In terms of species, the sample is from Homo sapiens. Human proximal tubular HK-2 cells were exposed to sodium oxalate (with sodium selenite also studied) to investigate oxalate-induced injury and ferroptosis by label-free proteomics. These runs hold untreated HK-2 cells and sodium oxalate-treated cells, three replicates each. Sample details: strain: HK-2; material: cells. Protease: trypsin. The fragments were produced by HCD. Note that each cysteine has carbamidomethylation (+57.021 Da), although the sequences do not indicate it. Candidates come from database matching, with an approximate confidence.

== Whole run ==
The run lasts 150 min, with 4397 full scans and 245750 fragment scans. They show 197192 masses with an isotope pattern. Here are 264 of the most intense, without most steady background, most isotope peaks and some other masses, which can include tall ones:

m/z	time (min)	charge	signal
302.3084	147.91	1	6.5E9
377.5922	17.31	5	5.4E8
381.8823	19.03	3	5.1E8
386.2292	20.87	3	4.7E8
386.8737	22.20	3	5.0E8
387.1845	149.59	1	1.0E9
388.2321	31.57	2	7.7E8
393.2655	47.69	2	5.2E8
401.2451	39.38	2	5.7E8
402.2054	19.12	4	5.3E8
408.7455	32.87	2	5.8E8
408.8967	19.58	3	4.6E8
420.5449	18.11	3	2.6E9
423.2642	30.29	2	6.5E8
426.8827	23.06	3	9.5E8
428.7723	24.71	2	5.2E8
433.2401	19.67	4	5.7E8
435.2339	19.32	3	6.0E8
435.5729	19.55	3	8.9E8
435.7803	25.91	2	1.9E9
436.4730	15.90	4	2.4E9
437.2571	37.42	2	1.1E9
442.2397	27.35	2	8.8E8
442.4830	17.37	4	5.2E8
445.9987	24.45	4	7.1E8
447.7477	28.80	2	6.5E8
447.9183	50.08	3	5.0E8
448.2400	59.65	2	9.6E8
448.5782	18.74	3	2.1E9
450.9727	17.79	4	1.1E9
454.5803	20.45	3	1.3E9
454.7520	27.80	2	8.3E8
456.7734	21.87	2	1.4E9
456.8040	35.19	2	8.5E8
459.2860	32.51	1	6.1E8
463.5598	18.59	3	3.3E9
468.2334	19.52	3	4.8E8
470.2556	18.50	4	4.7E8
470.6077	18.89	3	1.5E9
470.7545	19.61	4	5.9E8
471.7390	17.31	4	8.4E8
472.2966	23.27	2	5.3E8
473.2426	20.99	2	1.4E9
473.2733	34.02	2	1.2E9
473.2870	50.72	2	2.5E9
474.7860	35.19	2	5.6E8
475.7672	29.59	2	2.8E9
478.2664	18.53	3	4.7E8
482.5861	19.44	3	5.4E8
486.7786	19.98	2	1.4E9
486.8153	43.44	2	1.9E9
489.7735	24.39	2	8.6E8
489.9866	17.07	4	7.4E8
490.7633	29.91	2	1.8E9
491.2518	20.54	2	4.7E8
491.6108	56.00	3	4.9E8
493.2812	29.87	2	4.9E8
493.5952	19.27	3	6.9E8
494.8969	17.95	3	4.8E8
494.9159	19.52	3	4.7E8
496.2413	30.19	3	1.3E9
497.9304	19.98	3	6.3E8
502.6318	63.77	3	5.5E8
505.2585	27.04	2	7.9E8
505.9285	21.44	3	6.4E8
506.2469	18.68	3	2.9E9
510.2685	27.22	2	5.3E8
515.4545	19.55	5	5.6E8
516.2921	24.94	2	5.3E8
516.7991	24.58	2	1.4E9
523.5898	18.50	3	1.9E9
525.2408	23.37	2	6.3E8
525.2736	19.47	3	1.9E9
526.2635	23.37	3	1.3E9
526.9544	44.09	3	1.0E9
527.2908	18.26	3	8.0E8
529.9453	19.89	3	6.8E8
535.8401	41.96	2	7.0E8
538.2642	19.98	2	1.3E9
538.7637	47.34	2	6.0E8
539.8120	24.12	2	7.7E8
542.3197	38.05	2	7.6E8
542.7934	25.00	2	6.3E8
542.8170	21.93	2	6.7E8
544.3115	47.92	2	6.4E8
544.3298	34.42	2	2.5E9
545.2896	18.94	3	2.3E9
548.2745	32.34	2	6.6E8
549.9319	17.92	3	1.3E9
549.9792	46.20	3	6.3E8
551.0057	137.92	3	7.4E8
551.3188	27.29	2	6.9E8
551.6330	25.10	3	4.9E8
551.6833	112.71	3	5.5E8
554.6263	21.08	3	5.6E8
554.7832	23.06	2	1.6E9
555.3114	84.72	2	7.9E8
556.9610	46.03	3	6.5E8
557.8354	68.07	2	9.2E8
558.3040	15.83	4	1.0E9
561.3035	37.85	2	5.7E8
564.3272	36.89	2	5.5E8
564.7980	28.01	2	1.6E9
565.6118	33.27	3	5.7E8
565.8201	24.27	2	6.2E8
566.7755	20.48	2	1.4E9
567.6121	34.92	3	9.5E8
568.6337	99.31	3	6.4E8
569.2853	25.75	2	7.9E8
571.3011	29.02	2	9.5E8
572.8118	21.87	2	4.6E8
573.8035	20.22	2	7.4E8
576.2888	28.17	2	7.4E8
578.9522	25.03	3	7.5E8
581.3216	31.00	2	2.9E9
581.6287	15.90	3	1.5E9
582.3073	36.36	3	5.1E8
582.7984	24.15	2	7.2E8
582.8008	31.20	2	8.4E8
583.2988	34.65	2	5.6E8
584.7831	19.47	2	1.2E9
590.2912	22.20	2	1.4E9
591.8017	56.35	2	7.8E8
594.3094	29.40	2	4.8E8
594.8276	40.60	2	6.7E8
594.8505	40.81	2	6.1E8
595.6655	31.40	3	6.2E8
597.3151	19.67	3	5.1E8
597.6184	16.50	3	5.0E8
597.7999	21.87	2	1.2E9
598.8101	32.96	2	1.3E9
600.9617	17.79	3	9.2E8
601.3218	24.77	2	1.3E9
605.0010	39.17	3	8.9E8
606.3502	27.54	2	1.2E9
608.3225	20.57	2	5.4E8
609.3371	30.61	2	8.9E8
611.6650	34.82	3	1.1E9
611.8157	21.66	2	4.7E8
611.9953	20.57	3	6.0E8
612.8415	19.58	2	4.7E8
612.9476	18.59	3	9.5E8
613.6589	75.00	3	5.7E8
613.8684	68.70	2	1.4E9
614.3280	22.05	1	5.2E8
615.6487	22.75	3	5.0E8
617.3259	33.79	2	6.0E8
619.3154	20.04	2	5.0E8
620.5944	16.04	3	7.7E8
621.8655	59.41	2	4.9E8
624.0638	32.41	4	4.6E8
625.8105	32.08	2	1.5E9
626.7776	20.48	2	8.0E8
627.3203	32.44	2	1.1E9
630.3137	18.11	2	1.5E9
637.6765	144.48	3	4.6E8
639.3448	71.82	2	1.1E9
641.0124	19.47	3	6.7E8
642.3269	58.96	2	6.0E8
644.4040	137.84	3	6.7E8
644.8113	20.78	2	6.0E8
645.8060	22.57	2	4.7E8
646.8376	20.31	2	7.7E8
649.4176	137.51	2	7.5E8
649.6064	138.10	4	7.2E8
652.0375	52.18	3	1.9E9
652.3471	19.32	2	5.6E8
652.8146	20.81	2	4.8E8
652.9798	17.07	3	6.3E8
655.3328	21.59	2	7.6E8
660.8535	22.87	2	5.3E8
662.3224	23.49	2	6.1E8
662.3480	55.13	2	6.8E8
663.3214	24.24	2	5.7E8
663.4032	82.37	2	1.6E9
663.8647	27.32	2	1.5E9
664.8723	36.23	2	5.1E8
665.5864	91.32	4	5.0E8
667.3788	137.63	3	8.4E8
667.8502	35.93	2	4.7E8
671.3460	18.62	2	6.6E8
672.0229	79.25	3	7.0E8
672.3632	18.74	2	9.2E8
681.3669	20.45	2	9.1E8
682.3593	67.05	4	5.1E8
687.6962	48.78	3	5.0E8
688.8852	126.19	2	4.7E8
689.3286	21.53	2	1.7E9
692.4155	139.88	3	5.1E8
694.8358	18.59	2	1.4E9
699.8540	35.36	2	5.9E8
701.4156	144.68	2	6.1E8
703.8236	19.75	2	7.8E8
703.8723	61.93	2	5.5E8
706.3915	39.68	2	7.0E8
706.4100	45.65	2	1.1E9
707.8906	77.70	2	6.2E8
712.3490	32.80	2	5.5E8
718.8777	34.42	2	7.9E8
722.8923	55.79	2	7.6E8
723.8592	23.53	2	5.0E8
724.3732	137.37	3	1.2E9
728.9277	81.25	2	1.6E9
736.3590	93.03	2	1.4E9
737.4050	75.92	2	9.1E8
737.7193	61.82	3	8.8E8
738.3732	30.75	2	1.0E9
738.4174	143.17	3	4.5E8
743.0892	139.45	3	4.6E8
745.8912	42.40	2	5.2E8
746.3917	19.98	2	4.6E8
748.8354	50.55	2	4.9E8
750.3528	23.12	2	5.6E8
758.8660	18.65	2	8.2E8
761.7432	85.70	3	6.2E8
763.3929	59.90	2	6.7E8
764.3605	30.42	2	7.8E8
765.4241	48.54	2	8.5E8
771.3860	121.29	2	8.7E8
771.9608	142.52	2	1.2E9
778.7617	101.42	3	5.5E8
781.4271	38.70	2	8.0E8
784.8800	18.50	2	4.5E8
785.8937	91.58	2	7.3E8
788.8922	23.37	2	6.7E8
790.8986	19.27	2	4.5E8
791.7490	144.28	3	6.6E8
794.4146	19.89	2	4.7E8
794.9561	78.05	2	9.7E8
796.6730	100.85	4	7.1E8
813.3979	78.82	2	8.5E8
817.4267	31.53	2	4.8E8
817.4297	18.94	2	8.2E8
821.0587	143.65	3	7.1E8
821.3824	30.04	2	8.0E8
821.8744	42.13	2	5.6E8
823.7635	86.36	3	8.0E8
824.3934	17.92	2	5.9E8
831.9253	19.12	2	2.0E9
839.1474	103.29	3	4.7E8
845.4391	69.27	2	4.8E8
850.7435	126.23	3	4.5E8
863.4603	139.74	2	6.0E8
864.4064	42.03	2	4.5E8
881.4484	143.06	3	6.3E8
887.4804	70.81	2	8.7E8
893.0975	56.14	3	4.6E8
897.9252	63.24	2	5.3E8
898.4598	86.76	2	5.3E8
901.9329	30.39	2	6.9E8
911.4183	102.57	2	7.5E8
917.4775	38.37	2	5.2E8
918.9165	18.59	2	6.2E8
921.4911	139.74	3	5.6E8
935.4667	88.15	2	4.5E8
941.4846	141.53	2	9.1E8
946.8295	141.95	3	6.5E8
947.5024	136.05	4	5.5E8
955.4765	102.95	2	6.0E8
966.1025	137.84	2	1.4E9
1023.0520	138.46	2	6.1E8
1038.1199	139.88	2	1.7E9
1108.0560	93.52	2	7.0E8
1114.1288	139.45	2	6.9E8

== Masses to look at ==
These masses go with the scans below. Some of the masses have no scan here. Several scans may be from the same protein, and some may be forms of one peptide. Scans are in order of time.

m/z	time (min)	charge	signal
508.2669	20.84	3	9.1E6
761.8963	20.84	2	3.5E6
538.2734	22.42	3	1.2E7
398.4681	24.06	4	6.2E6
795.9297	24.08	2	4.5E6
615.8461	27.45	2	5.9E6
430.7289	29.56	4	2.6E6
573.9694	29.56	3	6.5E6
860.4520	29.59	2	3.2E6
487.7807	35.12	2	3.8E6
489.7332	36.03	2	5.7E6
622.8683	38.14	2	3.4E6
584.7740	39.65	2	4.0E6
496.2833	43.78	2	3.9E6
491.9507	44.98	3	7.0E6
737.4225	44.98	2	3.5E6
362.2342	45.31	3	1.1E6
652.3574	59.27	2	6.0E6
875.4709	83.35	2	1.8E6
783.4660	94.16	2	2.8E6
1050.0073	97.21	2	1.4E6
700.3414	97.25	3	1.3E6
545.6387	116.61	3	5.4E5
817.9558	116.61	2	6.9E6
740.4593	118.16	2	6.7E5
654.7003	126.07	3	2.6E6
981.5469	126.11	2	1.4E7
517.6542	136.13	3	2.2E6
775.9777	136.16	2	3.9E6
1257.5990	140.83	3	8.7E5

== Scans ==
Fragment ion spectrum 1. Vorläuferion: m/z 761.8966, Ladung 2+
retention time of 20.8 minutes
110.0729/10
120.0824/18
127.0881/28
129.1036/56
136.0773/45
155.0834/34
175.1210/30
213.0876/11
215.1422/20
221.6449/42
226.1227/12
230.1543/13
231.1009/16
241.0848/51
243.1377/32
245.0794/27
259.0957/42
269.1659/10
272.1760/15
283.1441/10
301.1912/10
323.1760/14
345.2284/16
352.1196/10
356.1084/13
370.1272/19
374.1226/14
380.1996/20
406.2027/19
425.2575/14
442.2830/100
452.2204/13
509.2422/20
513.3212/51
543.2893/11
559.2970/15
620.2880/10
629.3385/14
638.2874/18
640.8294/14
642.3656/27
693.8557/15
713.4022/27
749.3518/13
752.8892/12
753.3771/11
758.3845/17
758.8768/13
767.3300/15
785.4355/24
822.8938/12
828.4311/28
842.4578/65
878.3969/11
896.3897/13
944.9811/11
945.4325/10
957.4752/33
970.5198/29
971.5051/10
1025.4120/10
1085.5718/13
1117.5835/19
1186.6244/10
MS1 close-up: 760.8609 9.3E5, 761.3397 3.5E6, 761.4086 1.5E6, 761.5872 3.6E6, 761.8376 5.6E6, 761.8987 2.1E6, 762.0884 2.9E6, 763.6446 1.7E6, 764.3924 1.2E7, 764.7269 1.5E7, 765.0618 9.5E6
Suggested sequence: ELYFQGPSSNKPR, 99%
Source protein: DNA replication licensing factor MCM7 (MCM7, P33993)
Peak annotations: 120.0824 Imm-F | 136.0773 Imm-Y | 175.1210 y1 | 215.1422 a2 | 243.1377 b2 | 272.1760 y2 | 283.1441 internal-QGP | 406.2027 b3 | 559.2970 y10++ | 640.8294 y11++ | 752.8892 parent-H2O++ | 753.3771 parent-NH3++ | 785.4355 y7 | 842.4578 y8 | 970.5198 y9 | 1117.5835 y10

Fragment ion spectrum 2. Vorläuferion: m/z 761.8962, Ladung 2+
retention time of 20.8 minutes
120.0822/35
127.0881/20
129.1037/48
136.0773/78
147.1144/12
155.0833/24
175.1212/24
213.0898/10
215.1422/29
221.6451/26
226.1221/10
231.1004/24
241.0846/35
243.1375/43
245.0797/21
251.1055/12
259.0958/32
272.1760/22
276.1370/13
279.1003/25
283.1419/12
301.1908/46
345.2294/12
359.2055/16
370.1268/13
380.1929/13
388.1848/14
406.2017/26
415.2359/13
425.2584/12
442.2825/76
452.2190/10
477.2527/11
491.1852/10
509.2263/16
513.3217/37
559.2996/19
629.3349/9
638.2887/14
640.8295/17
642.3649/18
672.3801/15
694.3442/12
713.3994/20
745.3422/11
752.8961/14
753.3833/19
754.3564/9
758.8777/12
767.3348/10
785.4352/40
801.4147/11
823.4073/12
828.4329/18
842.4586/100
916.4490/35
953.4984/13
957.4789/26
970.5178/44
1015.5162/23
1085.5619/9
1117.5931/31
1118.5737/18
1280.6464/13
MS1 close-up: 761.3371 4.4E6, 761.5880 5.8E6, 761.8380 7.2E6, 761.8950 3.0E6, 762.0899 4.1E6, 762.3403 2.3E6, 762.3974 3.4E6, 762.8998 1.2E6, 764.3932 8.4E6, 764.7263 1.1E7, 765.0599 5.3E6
Same precursor as scan 1 and at about the same time. Shared peaks include that scan's y1, y2, y7, y8, y9, y10, y10++ and y11++.
Suggested sequence: ELYFQGPSSNKPR, 99%
Source protein: DNA replication licensing factor MCM7 (MCM7, P33993)
Peak annotations: 120.0822 Imm-F | 136.0773 Imm-Y | 175.1212 y1 | 215.1422 a2 | 243.1375 b2 | 272.1760 y2 | 283.1419 internal-QGP | 406.2017 b3 | 477.2527 y9-NH3++ | 559.2996 y10++ | 640.8295 y11++ | 752.8961 parent-H2O++ | 753.3833 parent-NH3++ | 785.4352 y7 | 842.4586 y8 | 953.4984 y9-NH3 | 970.5178 y9 | 1117.5931 y10 | 1280.6464 y11

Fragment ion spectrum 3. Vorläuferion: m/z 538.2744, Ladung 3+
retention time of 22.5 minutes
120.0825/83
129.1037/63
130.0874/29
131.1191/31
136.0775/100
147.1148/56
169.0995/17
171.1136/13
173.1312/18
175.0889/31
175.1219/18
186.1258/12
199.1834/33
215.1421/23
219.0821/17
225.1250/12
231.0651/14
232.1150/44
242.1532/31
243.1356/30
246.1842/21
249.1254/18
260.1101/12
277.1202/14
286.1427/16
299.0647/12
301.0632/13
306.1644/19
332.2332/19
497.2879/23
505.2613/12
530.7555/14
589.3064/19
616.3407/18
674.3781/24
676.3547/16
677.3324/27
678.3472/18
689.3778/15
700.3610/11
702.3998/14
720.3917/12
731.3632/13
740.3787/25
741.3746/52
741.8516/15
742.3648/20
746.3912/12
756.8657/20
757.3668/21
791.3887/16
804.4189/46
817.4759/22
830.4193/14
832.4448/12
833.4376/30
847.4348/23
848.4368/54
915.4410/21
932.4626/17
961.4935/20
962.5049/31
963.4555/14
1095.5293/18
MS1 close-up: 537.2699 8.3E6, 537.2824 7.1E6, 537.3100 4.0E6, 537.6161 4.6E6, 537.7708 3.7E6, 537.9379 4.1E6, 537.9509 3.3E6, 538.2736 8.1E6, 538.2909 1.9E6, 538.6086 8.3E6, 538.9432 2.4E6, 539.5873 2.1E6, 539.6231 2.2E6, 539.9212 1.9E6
Suggested sequence: LQEFYQDDELGKK, 99%
Source protein: DNA replication licensing factor MCM7 (MCM7, P33993)
Peak annotations: 120.0825 Imm-F | 129.1037 y1-H2O | 130.0874 y1-NH3 | 136.0775 Imm-Y | 147.1148 y1 | 225.1250 b2-NH3 | 242.1532 b2 | 332.2332 y3 | 677.3324 y11-H2O++ | 741.8516 y12-NH3++ | 791.3887 b6-H2O | 804.4189 y7 | 915.4410 y8-NH3 | 1095.5293 y9

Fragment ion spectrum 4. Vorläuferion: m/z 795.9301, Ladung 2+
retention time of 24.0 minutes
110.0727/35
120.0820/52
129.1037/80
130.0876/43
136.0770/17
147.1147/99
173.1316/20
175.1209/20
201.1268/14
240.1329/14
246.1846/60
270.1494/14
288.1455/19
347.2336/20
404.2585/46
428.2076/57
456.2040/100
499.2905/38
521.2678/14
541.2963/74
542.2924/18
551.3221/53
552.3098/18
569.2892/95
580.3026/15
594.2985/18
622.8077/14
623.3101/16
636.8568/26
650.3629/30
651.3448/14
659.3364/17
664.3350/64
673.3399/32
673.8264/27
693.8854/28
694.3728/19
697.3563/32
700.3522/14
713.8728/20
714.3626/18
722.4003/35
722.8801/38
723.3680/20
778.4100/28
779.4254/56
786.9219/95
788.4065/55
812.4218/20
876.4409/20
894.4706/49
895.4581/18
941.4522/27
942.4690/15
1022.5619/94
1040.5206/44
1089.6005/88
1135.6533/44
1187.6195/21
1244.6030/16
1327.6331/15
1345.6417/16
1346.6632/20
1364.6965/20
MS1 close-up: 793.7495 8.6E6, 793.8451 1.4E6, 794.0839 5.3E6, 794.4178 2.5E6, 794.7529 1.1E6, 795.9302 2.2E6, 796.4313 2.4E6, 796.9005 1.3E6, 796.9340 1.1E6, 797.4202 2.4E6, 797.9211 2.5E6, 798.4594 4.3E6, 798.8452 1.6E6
Suggested sequence: FGGGHIKDEVFGTVK, 99%
Source protein: Twinfilin-1 (TWF1, Q12792)
Peak annotations: 110.0727 Imm-H | 120.0820 Imm-F | 129.1037 y1-H2O | 130.0876 y1-NH3 | 147.1147 y1 | 173.1316 internal-TV-CO | 201.1268 internal-TV | 246.1846 y2 | 347.2336 y3 | 404.2585 y4 | 428.2076 a5 | 456.2040 b5 | 541.2963 a6 | 551.3221 y5 | 569.2892 b6 | 594.2985 b11++ | 622.8077 b12++ | 623.3101 b12++ isotope | 636.8568 y11++ | 664.3350 b13-H2O++ | 673.3399 b13++ | 693.8854 y13++ | 713.8728 b14-H2O++ | 714.3626 b14-NH3++ | 722.4003 y14++ | 722.8801 b14++ | 779.4254 y7 | 786.9219 parent-H2O++ | 812.4218 b8 | 876.4409 y8-H2O | 894.4706 y8 | 941.4522 b9 | 1022.5619 y9 | 1040.5206 b10 | 1135.6533 y10 | 1187.6195 b11 | 1244.6030 b12 | 1327.6331 b13-H2O | 1345.6417 b13

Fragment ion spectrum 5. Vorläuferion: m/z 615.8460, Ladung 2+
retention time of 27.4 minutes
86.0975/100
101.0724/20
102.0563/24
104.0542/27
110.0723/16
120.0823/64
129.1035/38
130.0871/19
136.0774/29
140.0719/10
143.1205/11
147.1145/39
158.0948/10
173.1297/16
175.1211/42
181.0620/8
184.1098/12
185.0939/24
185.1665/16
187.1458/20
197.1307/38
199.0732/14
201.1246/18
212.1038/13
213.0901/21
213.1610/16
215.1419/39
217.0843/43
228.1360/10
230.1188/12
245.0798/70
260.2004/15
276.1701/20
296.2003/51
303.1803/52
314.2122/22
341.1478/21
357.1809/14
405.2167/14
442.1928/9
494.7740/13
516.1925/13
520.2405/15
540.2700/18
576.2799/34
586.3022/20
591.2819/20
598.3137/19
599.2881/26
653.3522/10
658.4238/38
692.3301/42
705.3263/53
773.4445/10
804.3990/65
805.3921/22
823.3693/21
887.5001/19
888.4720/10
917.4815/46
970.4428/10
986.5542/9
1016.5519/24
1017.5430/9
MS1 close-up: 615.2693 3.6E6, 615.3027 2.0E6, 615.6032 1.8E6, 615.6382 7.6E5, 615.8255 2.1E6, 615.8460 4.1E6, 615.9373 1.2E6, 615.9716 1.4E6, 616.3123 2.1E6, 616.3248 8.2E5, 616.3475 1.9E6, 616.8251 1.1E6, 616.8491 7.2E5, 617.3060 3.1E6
Suggested sequence: ITVLVEGENTR, 99%
Source protein: DNA replication licensing factor MCM7 (MCM7, P33993)
Peak annotations: 86.0975 Imm-L/I | 102.0563 Imm-E | 158.0948 y1-NH3 | 175.1211 y1 | 187.1458 a2 | 197.1307 b2-H2O | 215.1419 b2 | 276.1701 y2 | 296.2003 b3-H2O | 314.2122 b3 | 576.2799 y5 | 705.3263 y6 | 804.3990 y7 | 917.4815 y8 | 1016.5519 y9

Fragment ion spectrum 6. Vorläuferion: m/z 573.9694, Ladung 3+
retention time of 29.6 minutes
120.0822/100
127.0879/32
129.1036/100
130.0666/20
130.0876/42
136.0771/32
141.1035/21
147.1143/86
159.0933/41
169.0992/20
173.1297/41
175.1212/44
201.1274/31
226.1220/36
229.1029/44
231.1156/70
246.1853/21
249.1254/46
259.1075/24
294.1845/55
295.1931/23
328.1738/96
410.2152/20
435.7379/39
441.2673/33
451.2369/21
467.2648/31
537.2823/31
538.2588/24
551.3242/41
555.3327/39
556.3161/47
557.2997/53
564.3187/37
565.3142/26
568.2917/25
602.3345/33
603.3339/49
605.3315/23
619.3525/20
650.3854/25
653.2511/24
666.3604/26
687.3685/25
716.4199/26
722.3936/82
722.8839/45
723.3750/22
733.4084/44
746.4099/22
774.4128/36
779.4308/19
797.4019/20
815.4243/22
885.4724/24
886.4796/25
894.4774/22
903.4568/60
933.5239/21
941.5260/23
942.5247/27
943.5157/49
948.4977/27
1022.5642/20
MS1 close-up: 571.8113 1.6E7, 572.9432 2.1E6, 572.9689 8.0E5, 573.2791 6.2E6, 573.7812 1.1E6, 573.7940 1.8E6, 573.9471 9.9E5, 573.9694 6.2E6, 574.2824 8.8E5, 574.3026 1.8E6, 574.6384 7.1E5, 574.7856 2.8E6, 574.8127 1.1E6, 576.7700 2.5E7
Compared with scan 4, the neutral mass is about 129.04 Da heavier. Recurring here: that scan's y1, y2, y5, y7, y8, y9 and y14++.
Suggested sequence: EFGGGHIKDEVFGTVK, 90%
Source protein: Twinfilin-1 (TWF1, Q12792)
Peak annotations: 120.0822 Imm-F | 129.1036 y1-H2O | 130.0876 y1-NH3 | 147.1143 y1 | 246.1853 y2 | 249.1254 a2 | 259.1075 b2-H2O | 551.3242 y5 | 568.2917 parent-NH3+++ | 650.3854 y6 | 722.3936 y14++ | 779.4308 y7 | 894.4774 y8 | 1022.5642 y9

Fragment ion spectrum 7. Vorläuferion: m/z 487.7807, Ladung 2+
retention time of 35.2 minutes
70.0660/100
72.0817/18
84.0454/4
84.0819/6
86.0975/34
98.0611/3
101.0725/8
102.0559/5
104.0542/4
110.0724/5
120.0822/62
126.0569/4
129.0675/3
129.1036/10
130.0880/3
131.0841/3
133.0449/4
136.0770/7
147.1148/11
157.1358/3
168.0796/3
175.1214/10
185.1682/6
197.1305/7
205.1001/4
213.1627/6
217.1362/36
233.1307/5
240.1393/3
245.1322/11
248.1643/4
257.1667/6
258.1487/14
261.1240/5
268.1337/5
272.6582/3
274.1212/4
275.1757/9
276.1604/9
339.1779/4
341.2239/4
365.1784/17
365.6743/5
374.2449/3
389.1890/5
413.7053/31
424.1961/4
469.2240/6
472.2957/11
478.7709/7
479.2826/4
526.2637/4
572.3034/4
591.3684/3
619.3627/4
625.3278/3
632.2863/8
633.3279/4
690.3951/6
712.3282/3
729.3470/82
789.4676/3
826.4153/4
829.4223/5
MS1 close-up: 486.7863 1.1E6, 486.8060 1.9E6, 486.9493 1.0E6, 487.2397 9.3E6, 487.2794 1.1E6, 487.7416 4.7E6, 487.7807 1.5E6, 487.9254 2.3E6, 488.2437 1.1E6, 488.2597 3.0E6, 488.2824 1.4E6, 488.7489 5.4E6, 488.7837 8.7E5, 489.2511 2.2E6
Suggested sequence: QGVAFPISR, 60%
Source protein: Twinfilin-1 (TWF1, Q12792), if the peptide is right
Peak annotations: 70.0660 Imm-P | 72.0817 Imm-V | 84.0454 Imm-Q-NH3 | 86.0975 Imm-L/I | 101.0725 a1 | 120.0822 Imm-F | 168.0796 b2-H2O | 175.1214 y1 | 257.1667 a3 | 268.1337 b3-NH3 | 472.2957 y4 | 478.7709 parent-H2O++ | 619.3627 y5 | 690.3951 y6 | 789.4676 y7

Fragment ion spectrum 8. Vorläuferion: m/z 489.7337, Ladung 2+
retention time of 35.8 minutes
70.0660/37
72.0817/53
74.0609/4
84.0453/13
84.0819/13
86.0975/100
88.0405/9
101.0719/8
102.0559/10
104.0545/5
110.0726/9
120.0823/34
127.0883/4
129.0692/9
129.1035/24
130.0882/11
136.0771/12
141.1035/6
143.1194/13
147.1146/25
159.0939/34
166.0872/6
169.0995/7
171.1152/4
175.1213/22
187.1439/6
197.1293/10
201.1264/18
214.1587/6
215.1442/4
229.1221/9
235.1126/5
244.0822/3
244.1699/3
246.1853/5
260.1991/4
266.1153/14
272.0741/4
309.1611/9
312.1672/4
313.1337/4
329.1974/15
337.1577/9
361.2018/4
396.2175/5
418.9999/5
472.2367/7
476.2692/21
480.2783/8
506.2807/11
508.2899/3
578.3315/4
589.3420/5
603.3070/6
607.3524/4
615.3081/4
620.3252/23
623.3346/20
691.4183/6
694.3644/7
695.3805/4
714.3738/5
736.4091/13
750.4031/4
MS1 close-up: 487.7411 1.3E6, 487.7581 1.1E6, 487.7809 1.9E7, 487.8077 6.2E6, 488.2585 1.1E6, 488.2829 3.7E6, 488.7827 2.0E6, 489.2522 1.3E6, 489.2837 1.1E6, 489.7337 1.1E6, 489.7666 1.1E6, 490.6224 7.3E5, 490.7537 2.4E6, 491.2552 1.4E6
Suggested sequence: DGWNSMIR, 40%
Source protein: Phosphatidylinositol-3-phosphatase SAC1 (SACM1L, Q9NTJ5), if the peptide is right
Peak annotations: 86.0975 Imm-L/I | 88.0405 a1 | 104.0545 Imm-M | 159.0939 Imm-W | 175.1213 y1 | 506.2807 y4 | 620.3252 y5

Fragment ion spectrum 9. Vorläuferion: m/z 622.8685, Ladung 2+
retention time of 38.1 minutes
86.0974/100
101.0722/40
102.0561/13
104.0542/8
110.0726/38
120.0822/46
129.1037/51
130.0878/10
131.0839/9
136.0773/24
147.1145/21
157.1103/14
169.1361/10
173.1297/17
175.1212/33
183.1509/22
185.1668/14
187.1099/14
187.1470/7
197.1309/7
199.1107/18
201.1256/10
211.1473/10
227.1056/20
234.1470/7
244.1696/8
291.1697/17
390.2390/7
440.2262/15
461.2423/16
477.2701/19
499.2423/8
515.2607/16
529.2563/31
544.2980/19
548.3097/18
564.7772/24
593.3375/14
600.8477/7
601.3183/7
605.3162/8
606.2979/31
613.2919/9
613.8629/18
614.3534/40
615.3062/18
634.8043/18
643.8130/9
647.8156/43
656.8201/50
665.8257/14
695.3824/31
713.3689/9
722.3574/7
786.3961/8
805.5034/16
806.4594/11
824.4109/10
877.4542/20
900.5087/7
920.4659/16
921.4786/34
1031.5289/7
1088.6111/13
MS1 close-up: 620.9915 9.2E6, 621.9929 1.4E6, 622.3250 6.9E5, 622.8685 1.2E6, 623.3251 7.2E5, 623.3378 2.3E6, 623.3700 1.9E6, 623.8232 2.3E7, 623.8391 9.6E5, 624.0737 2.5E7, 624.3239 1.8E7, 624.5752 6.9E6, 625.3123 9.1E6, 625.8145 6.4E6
Suggested sequence: RPADVIFATVR, 35%
Source protein: DNA replication licensing factor MCM7 (MCM7, P33993), if the peptide is right
Peak annotations: 86.0974 Imm-L/I | 120.0822 Imm-F | 157.1103 y1-H2O | 175.1212 y1 | 440.2262 b4 | 477.2701 b9-H2O++ | 593.3375 y5 | 613.8629 parent-H2O++ | 614.3534 parent-NH3++ | 805.5034 y7 | 1088.6111 y10

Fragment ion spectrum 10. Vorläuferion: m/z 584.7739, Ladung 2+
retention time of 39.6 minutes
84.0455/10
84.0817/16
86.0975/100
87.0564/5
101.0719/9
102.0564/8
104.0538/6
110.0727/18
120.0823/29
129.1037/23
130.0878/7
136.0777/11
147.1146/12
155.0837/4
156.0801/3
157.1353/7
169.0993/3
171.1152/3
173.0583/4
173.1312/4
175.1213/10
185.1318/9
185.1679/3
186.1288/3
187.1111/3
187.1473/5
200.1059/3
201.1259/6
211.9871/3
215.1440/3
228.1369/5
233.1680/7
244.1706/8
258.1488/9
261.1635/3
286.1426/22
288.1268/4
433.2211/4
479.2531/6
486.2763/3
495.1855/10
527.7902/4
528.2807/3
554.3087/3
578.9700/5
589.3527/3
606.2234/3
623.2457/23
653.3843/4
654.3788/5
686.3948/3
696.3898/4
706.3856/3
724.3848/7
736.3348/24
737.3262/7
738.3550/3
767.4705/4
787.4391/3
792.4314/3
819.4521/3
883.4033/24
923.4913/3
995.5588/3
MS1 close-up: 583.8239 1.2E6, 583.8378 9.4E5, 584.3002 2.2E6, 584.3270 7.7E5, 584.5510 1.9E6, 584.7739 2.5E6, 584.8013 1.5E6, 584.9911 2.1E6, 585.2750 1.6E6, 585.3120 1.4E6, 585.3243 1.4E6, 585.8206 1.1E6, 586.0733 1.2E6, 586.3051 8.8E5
Suggested sequence: DGLFLQCCR, 99%
Source protein: Isocitrate dehydrogenase [NAD] subunit gamma, mitochondrial (IDH3G, P51553)
Peak annotations: 84.0455 Imm-Q-NH3 | 86.0975 Imm-L/I | 101.0719 Imm-Q | 120.0823 Imm-F | 171.1152 internal-GL | 173.0583 b2 | 175.1213 y1 | 233.1680 internal-LF-CO | 258.1488 a3 | 261.1635 internal-LF | 286.1426 b3 | 433.2211 b4 | 495.1855 y3 | 528.2807 b5-H2O | 606.2234 y4-NH3 | 623.2457 y4 | 736.3348 y5 | 883.4033 y6

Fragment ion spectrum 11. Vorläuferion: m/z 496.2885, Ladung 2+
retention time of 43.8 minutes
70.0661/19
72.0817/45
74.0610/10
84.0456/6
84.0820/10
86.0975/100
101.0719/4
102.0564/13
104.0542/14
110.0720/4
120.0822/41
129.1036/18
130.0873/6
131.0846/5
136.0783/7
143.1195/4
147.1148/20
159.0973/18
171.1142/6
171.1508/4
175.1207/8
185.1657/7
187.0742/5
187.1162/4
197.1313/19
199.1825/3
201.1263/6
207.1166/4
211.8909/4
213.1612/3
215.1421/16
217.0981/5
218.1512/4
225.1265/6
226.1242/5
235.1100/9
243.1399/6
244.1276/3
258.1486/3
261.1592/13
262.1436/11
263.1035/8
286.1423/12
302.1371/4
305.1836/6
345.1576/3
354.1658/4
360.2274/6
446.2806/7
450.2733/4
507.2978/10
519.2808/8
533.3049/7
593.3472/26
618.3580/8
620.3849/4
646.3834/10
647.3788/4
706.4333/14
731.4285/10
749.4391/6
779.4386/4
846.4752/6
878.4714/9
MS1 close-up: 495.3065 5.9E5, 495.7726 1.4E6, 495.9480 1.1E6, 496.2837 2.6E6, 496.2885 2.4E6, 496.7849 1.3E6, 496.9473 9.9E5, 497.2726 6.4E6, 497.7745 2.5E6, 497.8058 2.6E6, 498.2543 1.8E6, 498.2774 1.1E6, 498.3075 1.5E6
Suggested sequence: ADVIFATVR, 70%
Source protein: DNA replication licensing factor MCM7 (MCM7, P33993), if the peptide is right
Peak annotations: 72.0817 Imm-V | 74.0610 Imm-T | 86.0975 Imm-L/I | 120.0822 Imm-F | 175.1207 y1 | 187.0742 b2 | 258.1486 a3 | 286.1423 b3 | 446.2806 y4 | 593.3472 y5 | 706.4333 y6

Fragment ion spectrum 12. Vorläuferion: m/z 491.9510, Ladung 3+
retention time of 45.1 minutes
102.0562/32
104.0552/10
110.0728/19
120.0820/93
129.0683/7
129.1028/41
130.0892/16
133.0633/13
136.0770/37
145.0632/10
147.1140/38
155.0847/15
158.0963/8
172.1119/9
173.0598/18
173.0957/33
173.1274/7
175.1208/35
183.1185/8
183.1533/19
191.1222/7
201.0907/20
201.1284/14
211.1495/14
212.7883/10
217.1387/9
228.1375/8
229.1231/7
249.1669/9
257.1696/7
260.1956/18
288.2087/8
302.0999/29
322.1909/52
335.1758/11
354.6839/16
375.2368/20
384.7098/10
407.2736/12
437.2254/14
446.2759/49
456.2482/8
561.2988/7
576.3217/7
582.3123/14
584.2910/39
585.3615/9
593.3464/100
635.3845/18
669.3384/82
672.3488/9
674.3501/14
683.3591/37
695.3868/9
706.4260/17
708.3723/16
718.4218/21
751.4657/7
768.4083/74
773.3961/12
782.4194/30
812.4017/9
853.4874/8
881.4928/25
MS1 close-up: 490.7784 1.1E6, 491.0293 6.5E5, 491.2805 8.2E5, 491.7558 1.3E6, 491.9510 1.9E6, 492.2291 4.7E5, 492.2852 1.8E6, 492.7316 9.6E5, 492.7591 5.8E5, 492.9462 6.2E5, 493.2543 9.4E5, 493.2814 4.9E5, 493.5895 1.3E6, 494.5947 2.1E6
Suggested sequence: TQRPADVIFATVR, 99%
Source protein: DNA replication licensing factor MCM7 (MCM7, P33993)
Peak annotations: 120.0820 Imm-F | 158.0963 y1-NH3 | 175.1208 y1 | 335.1758 b6++ | 375.2368 y3 | 384.7098 b7++ | 446.2759 y4 | 576.3217 y5-NH3 | 593.3464 y5 | 669.3384 b6 | 706.4260 y6 | 768.4083 b7 | 881.4928 b8

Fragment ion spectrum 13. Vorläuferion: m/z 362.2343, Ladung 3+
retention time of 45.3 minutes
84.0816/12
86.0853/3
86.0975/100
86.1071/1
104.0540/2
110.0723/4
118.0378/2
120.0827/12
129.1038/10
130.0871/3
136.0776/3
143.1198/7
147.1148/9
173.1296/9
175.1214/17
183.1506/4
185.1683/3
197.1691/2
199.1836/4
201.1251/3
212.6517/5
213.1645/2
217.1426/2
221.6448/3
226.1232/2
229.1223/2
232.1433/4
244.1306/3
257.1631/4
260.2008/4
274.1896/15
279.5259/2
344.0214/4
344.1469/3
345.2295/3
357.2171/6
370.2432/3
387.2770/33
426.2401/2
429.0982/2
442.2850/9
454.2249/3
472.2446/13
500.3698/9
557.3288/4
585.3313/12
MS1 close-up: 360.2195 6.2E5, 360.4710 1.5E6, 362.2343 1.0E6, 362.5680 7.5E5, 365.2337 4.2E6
Suggested sequence: KDIDILIVR, 99%
Source protein: Isocitrate dehydrogenase [NAD] subunit gamma, mitochondrial (IDH3G, P51553)
Peak annotations: 84.0816 Imm-K-NH3 | 86.0975 Imm-L/I | 175.1214 y1 | 201.1251 internal-DI-CO | 226.1232 b2-H2O | 229.1223 internal-DI | 244.1306 b2 | 257.1631 y2-NH3 | 274.1896 y2 | 344.1469 internal-DID | 357.2171 b3 | 370.2432 y3-NH3 | 387.2770 y3 | 472.2446 b4 | 500.3698 y4 | 585.3313 b5

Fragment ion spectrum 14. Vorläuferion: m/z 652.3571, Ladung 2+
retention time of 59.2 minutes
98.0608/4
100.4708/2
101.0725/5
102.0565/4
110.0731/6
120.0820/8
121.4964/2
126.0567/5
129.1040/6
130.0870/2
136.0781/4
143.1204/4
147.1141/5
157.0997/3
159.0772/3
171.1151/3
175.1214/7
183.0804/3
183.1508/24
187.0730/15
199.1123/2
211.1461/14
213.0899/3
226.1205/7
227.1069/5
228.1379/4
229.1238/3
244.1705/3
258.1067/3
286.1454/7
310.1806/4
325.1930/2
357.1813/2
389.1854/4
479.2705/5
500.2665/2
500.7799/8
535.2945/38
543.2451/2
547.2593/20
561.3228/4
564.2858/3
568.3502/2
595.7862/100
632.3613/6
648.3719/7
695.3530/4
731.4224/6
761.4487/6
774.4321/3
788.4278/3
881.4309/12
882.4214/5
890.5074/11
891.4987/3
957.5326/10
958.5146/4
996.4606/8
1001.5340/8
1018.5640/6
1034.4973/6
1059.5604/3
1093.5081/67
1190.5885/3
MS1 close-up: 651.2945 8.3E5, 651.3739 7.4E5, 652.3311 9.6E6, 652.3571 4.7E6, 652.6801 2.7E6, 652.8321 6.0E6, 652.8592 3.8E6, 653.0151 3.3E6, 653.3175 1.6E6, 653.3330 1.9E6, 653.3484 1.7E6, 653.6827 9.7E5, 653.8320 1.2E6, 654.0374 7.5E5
Suggested sequence: DAVQELLPQYK, 99%
Source protein: DNA replication licensing factor MCM7 (MCM7, P33993)
Peak annotations: 101.0725 Imm-Q | 102.0565 Imm-E | 129.1040 y1-H2O | 130.0870 y1-NH3 | 136.0781 Imm-Y | 147.1141 y1 | 159.0772 a2 | 187.0730 b2 | 286.1454 b3 | 310.1806 y2 | 357.1813 internal-VQE | 389.1854 internal-PQY | 500.7799 y8-H2O++ | 535.2945 y4 | 543.2451 b5 | 648.3719 y5 | 761.4487 y6 | 890.5074 y7 | 1001.5340 y8-NH3 | 1018.5640 y8

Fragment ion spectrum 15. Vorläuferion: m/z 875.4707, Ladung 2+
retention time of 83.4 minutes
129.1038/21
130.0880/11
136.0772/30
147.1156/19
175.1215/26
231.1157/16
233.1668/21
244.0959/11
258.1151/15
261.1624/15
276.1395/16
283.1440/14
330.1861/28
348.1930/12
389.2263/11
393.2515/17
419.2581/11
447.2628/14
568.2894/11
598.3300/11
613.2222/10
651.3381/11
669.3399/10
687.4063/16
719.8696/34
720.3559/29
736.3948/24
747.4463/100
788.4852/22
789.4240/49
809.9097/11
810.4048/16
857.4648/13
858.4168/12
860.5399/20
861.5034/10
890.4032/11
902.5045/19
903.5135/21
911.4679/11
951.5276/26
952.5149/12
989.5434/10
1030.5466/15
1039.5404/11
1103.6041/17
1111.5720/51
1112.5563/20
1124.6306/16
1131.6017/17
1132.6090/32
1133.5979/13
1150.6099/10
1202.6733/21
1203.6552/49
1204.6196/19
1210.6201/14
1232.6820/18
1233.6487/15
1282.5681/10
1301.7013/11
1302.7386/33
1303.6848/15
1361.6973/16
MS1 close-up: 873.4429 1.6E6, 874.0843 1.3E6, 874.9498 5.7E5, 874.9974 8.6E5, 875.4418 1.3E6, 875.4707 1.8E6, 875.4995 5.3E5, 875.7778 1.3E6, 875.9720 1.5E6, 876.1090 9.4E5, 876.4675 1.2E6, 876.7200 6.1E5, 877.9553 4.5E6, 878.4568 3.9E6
Suggested sequence: IFQEENEIPASVFVK, 99%
Source protein: Caveolae-associated protein 2 (CAVIN2, O95810)
Peak annotations: 129.1038 y1-H2O | 130.0880 y1-NH3 | 147.1156 y1 | 233.1668 a2 | 261.1624 b2 | 389.2263 b3 | 393.2515 y3 | 736.3948 y13-H2O++ | 747.4463 y7 | 809.9097 y14-H2O++ | 810.4048 y14-NH3++ | 860.5399 y8 | 890.4032 b7 | 1103.6041 y10 | 1232.6820 y11 | 1361.6973 y12

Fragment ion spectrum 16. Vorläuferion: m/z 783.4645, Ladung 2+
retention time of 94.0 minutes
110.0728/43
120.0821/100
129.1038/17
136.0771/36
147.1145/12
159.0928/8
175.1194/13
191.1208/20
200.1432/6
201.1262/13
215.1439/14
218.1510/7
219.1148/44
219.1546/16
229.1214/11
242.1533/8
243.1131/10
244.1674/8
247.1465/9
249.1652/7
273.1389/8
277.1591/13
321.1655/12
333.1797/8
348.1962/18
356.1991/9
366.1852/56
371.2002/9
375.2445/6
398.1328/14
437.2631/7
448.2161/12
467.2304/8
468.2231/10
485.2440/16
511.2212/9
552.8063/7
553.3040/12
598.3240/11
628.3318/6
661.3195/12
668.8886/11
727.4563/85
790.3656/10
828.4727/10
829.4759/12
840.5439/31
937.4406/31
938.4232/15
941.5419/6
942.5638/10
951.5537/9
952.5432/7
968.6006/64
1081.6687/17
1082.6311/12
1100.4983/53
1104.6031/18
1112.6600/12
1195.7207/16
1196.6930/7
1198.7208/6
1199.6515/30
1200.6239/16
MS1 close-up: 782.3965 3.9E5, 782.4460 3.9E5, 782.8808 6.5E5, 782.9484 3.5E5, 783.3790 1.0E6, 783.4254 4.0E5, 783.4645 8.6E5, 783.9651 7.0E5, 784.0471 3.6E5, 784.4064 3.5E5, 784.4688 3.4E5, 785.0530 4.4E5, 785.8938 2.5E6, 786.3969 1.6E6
Suggested sequence: LEQNIQLPAALLSR, 90%
Source protein: DNA replication licensing factor MCM7 (MCM7, P33993)
Peak annotations: 175.1194 y1 | 215.1439 a2 | 356.1991 internal-QNI | 371.2002 b3 | 375.2445 y3 | 467.2304 b4-H2O | 485.2440 b4 | 598.3240 b5 | 727.4563 y7 | 840.5439 y8 | 951.5537 y9-NH3 | 968.6006 y9 | 1081.6687 y10 | 1195.7207 y11

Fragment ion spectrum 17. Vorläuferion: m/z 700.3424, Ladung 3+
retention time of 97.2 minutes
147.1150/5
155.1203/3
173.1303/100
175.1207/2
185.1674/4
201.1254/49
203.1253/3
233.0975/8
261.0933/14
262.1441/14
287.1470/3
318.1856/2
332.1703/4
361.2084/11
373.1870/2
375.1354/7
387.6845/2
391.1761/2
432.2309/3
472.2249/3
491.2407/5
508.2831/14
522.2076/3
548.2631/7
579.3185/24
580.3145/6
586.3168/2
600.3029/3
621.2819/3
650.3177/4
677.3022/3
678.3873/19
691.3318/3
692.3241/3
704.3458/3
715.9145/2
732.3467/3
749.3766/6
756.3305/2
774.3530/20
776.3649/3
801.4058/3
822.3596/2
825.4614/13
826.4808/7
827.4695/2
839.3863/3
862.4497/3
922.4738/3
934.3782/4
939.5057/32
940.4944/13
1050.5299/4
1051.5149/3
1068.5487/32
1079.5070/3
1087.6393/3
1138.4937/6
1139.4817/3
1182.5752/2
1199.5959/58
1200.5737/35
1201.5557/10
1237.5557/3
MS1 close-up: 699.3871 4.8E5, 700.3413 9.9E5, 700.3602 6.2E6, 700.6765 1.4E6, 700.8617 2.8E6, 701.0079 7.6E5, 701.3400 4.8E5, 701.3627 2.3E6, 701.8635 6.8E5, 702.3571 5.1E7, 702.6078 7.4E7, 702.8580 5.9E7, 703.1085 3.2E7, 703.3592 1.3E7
Suggested sequence: VICVNYLVGFCPEGPSCK, 90%
Source protein: Cleavage and polyadenylation specificity factor subunit 4 (CPSF4, O95639)
Peak annotations: 147.1150 y1 | 185.1674 a2 | 373.1870 b3 | 387.6845 y7++ | 491.2407 y4 | 548.2631 y5 | 586.3168 b5 | 677.3022 y6 | 732.3467 b6-NH3 | 749.3766 b6 | 756.3305 y7-H2O | 774.3530 y7 | 862.4497 b7 | 934.3782 y8 | 1138.4937 y10 | 1237.5557 y11

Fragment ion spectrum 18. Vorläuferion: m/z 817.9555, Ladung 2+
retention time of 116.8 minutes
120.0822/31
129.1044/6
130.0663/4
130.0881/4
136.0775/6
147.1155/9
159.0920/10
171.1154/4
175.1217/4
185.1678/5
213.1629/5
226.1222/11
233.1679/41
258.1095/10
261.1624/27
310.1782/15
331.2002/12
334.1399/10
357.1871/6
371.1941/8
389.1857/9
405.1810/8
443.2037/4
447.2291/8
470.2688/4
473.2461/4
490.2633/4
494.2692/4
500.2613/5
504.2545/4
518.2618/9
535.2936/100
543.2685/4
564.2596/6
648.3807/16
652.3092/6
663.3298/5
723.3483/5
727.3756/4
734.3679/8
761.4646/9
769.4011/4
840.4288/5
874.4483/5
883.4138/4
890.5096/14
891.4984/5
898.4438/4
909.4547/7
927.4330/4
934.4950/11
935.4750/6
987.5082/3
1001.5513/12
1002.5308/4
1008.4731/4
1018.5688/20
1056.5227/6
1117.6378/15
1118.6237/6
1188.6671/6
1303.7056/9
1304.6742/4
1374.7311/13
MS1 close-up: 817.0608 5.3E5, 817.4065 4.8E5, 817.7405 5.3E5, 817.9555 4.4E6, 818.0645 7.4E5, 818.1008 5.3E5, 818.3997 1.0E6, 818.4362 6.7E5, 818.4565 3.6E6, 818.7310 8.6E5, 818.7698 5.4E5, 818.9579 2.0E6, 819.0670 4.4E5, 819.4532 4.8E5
Against scan 14, this peptide measures about 331.20 Da heavier. The peaks in common include scan 14's y1, y2, y4, y5, y6, y7 and y8. Moved by the same mass: that scan's b2 to 518.2618 (b5 here), b5 to 874.4483 (b8 here).
Suggested sequence: LFADAVQELLPQYK, 99%
Source protein: DNA replication licensing factor MCM7 (MCM7, P33993)
Peak annotations: 120.0822 Imm-F | 129.1044 y1-H2O | 130.0881 y1-NH3 | 136.0775 Imm-Y | 147.1155 y1 | 171.1154 internal-AV | 226.1222 internal-PQ | 233.1679 a2 | 258.1095 internal-QE | 261.1624 b2 | 310.1782 y2 | 371.1941 internal-QEL | 389.1857 internal-PQY | 405.1810 internal-FADA | 447.2291 b4 | 470.2688 internal-VQEL | 500.2613 b5-H2O | 518.2618 b5 | 535.2936 y4 | 648.3807 y5 | 761.4646 y6 | 874.4483 b8 | 890.5096 y7 | 1001.5513 y8-NH3 | 1018.5688 y8 | 1117.6378 y9 | 1188.6671 y10 | 1303.7056 y11 | 1374.7311 y12

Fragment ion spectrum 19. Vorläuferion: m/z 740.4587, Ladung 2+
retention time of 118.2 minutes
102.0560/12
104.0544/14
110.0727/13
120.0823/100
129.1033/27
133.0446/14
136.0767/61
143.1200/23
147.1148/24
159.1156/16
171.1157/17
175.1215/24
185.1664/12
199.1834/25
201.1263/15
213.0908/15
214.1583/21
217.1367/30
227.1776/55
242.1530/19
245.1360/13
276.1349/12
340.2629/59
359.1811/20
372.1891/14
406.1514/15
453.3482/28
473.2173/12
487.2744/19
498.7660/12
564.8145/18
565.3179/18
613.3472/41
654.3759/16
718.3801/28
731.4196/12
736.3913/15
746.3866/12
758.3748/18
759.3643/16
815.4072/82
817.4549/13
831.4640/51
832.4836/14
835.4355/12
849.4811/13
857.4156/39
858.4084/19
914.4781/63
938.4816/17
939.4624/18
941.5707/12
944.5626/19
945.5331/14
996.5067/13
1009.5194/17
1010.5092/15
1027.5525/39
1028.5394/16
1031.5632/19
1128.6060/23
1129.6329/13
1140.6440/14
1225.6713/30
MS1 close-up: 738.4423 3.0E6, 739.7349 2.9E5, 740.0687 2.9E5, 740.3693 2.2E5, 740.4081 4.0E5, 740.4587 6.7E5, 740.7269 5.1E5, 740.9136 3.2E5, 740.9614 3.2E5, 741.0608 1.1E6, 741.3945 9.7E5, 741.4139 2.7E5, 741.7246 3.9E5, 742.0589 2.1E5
Suggested sequence: LLLLLVGGVDQSPR, 99%
Source protein: DNA replication licensing factor MCM7 (MCM7, P33993)
Peak annotations: 175.1215 y1 | 199.1834 a2 | 227.1776 b2 | 340.2629 b3 | 453.3482 b4 | 815.4072 y8 | 914.4781 y9 | 1140.6440 y11

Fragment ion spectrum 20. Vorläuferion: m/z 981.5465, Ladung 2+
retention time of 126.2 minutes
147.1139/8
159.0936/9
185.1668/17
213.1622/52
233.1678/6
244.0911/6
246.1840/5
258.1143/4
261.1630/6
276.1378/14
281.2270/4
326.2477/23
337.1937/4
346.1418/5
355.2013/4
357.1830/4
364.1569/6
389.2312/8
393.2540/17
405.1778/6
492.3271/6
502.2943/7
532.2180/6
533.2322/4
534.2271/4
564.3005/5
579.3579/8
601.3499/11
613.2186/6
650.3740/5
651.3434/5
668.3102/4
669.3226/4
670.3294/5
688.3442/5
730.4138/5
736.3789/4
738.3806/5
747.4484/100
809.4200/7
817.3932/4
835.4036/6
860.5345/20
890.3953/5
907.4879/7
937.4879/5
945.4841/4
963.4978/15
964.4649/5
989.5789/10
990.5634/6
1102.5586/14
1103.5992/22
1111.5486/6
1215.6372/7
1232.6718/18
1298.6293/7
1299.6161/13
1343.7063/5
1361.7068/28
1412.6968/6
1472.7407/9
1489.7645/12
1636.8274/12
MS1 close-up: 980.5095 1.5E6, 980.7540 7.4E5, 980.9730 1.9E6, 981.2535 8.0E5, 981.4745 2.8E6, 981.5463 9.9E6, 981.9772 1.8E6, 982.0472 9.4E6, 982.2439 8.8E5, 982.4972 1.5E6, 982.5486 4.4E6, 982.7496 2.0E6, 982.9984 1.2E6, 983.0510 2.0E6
Against scan 15, this peptide measures about 212.15 Da heavier. The peaks in common include that scan's y1, y3, y7, y8, y11 and y12. Moved by the same mass: that scan's b7 to 1102.5586 (b9 here).
Suggested sequence: VLIFQEENEIPASVFVK, 99%
Source protein: Caveolae-associated protein 2 (CAVIN2, O95810)
Peak annotations: 147.1139 y1 | 185.1668 a2 | 213.1622 b2 | 233.1678 internal-IF-CO | 246.1840 y2 | 261.1630 internal-IF | 276.1378 internal-FQ | 326.2477 b3 | 355.2013 internal-PASV | 357.1830 internal-NEI | 393.2540 y3 | 492.3271 y4 | 534.2271 internal-FQEE | 579.3579 y5 | 730.4138 b6 | 736.3789 y13-H2O++ | 747.4484 y7 | 860.5345 y8 | 989.5789 y9 | 1102.5586 b9 | 1215.6372 b10 | 1232.6718 y11 | 1343.7063 y12-H2O | 1361.7068 y12 | 1472.7407 y13-NH3 | 1489.7645 y13 | 1636.8274 y14

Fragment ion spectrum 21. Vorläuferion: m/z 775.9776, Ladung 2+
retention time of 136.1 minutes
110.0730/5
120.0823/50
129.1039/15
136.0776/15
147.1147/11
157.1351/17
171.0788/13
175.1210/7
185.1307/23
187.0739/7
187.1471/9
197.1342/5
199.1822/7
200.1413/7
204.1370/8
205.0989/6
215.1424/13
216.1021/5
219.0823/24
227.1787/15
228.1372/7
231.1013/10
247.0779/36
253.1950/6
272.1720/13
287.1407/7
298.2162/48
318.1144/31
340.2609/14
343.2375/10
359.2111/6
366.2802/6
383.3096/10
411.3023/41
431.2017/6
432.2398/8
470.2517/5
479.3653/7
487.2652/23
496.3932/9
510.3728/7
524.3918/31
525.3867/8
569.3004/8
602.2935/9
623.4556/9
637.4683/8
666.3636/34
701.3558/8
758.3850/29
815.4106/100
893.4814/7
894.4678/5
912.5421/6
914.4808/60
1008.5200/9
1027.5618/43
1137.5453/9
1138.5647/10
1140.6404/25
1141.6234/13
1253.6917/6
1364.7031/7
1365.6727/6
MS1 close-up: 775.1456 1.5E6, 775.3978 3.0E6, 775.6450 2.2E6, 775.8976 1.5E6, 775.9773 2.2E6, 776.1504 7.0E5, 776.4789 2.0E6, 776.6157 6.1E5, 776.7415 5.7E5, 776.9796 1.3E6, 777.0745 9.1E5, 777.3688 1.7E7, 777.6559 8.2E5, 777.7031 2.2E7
Against scan 19, this peptide measures about 71.04 Da heavier. Shared peaks include that scan's y1, y8, y9 and y11. Moved by the same mass: scan 19's b2 to 298.2162 (b3 here), b3 to 411.3023 (b4 here), b4 to 524.3918 (b5 here).
Suggested sequence: ALLLLLVGGVDQSPR, 99%
Source protein: DNA replication licensing factor MCM7 (MCM7, P33993)
Peak annotations: 157.1351 a2 | 175.1210 y1 | 185.1307 b2 | 199.1822 internal-LL-CO | 227.1787 internal-LL | 272.1720 y2 | 298.2162 b3 | 340.2609 internal-LLL | 359.2111 y3 | 411.3023 b4 | 487.2652 y4 | 496.3932 a5 | 524.3918 b5 | 602.2935 y5 | 637.4683 b6 | 701.3558 y6 | 758.3850 y7 | 815.4106 y8 | 914.4808 y9 | 1027.5618 y10 | 1140.6404 y11

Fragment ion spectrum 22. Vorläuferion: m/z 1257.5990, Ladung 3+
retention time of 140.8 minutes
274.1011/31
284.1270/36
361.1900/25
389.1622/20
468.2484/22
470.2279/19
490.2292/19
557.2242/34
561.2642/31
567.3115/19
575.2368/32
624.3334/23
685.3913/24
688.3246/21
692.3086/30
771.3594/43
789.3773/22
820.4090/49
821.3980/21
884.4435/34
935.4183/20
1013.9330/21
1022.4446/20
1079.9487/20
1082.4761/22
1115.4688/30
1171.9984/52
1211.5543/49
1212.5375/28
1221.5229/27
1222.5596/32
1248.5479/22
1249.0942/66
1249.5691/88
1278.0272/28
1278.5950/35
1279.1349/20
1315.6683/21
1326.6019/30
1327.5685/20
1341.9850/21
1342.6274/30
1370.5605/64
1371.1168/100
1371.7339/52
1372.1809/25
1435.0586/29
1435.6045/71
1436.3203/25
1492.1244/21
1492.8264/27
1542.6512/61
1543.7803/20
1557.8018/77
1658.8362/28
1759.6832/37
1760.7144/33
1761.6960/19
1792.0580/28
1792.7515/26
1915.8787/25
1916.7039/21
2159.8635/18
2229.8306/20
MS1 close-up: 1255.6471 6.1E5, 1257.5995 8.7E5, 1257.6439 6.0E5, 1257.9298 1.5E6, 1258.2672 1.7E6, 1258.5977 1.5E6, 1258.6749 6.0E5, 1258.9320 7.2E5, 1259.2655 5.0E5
Suggested sequence: DSVSGELTLEGGALVLADQGVCCIDEFDKMAEADR, 99%
Source protein: DNA replication licensing factor MCM7 (MCM7, P33993)
Peak annotations: 284.1270 b3-H2O | 361.1900 y3 | 389.1622 b4 | 490.2292 y4 | 557.2242 b6-H2O | 561.2642 y5 | 575.2368 b6 | 688.3246 b7 | 692.3086 y6 | 771.3594 b8-H2O | 789.3773 b8 | 820.4090 y7 | 884.4435 b9-H2O | 935.4183 y8 | 1013.9330 y17-NH3++ | 1022.4446 y17++ | 1079.9487 y18++ | 1082.4761 y9 | 1115.4688 y19++ | 1171.9984 y20++ | 1211.5543 y10 | 1212.5375 y21-H2O++ | 1221.5229 y21++ | 1759.6832 y14

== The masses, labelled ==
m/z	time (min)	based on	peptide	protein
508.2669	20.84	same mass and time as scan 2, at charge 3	ELYFQGPSSNKPR	MCM7
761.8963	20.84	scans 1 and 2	ELYFQGPSSNKPR	MCM7
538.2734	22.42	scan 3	LQEFYQDDELGKK	MCM7
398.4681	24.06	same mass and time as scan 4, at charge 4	FGGGHIKDEVFGTVK	TWF1
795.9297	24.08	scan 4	FGGGHIKDEVFGTVK	TWF1
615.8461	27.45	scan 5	ITVLVEGENTR	MCM7
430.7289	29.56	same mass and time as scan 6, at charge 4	EFGGGHIKDEVFGTVK	TWF1
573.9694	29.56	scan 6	EFGGGHIKDEVFGTVK	TWF1
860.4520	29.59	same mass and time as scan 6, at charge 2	EFGGGHIKDEVFGTVK	TWF1
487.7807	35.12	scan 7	QGVAFPISR (uncertain)	TWF1, if the peptide is right
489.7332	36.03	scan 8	DGWNSMIR (only a guess)	SACM1L, if the peptide is right
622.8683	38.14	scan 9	RPADVIFATVR (only a guess)	MCM7, if the peptide is right
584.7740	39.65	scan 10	DGLFLQCCR	IDH3G
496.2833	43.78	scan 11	ADVIFATVR (uncertain)	MCM7, if the peptide is right
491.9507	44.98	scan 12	TQRPADVIFATVR	MCM7
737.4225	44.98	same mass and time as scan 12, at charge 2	TQRPADVIFATVR	MCM7
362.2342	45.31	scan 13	KDIDILIVR	IDH3G
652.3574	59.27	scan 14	DAVQELLPQYK	MCM7
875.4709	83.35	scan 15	IFQEENEIPASVFVK	CAVIN2
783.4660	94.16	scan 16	LEQNIQLPAALLSR	MCM7
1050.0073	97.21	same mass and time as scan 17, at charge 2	VICVNYLVGFCPEGPSCK	CPSF4
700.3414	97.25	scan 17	VICVNYLVGFCPEGPSCK	CPSF4
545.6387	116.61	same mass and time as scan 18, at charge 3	LFADAVQELLPQYK	MCM7
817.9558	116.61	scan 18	LFADAVQELLPQYK	MCM7
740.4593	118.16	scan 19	LLLLLVGGVDQSPR	MCM7
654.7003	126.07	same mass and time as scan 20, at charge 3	VLIFQEENEIPASVFVK	CAVIN2
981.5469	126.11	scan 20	VLIFQEENEIPASVFVK	CAVIN2
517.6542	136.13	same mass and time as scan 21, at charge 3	ALLLLLVGGVDQSPR	MCM7
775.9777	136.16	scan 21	ALLLLLVGGVDQSPR	MCM7
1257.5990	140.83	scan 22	DSVSGELTLEGGALVLADQGVCCIDEFDKMAEADR	MCM7

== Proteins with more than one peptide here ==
- Scans 1, 2, 3, 5, 12, 14, 16, 18, 19, 21 and 22: 10 peptides of DNA replication licensing factor MCM7 (MCM7, P33993). These scans cover residues 17-29, 76-89, 135-147, 253-263, 353-367, 421-455, 501-514 and 654-666 of its 719 residues. Scans 9 and 11 may belong here too.
- Scans 4 and 6: 2 peptides of Twinfilin-1 (TWF1, Q12792). These scans cover residues 111-126 of its 350 residues. Scan 7 may belong here too.
- Scans 10 and 13: 2 peptides of Isocitrate dehydrogenase [NAD] subunit gamma, mitochondrial (IDH3G, P51553). These scans cover residues 159-167 and 229-237 of its 393 residues.
- Scans 15 and 20: 2 peptides of Caveolae-associated protein 2 (CAVIN2, O95810). These scans cover residues 157-173 of its 425 residues.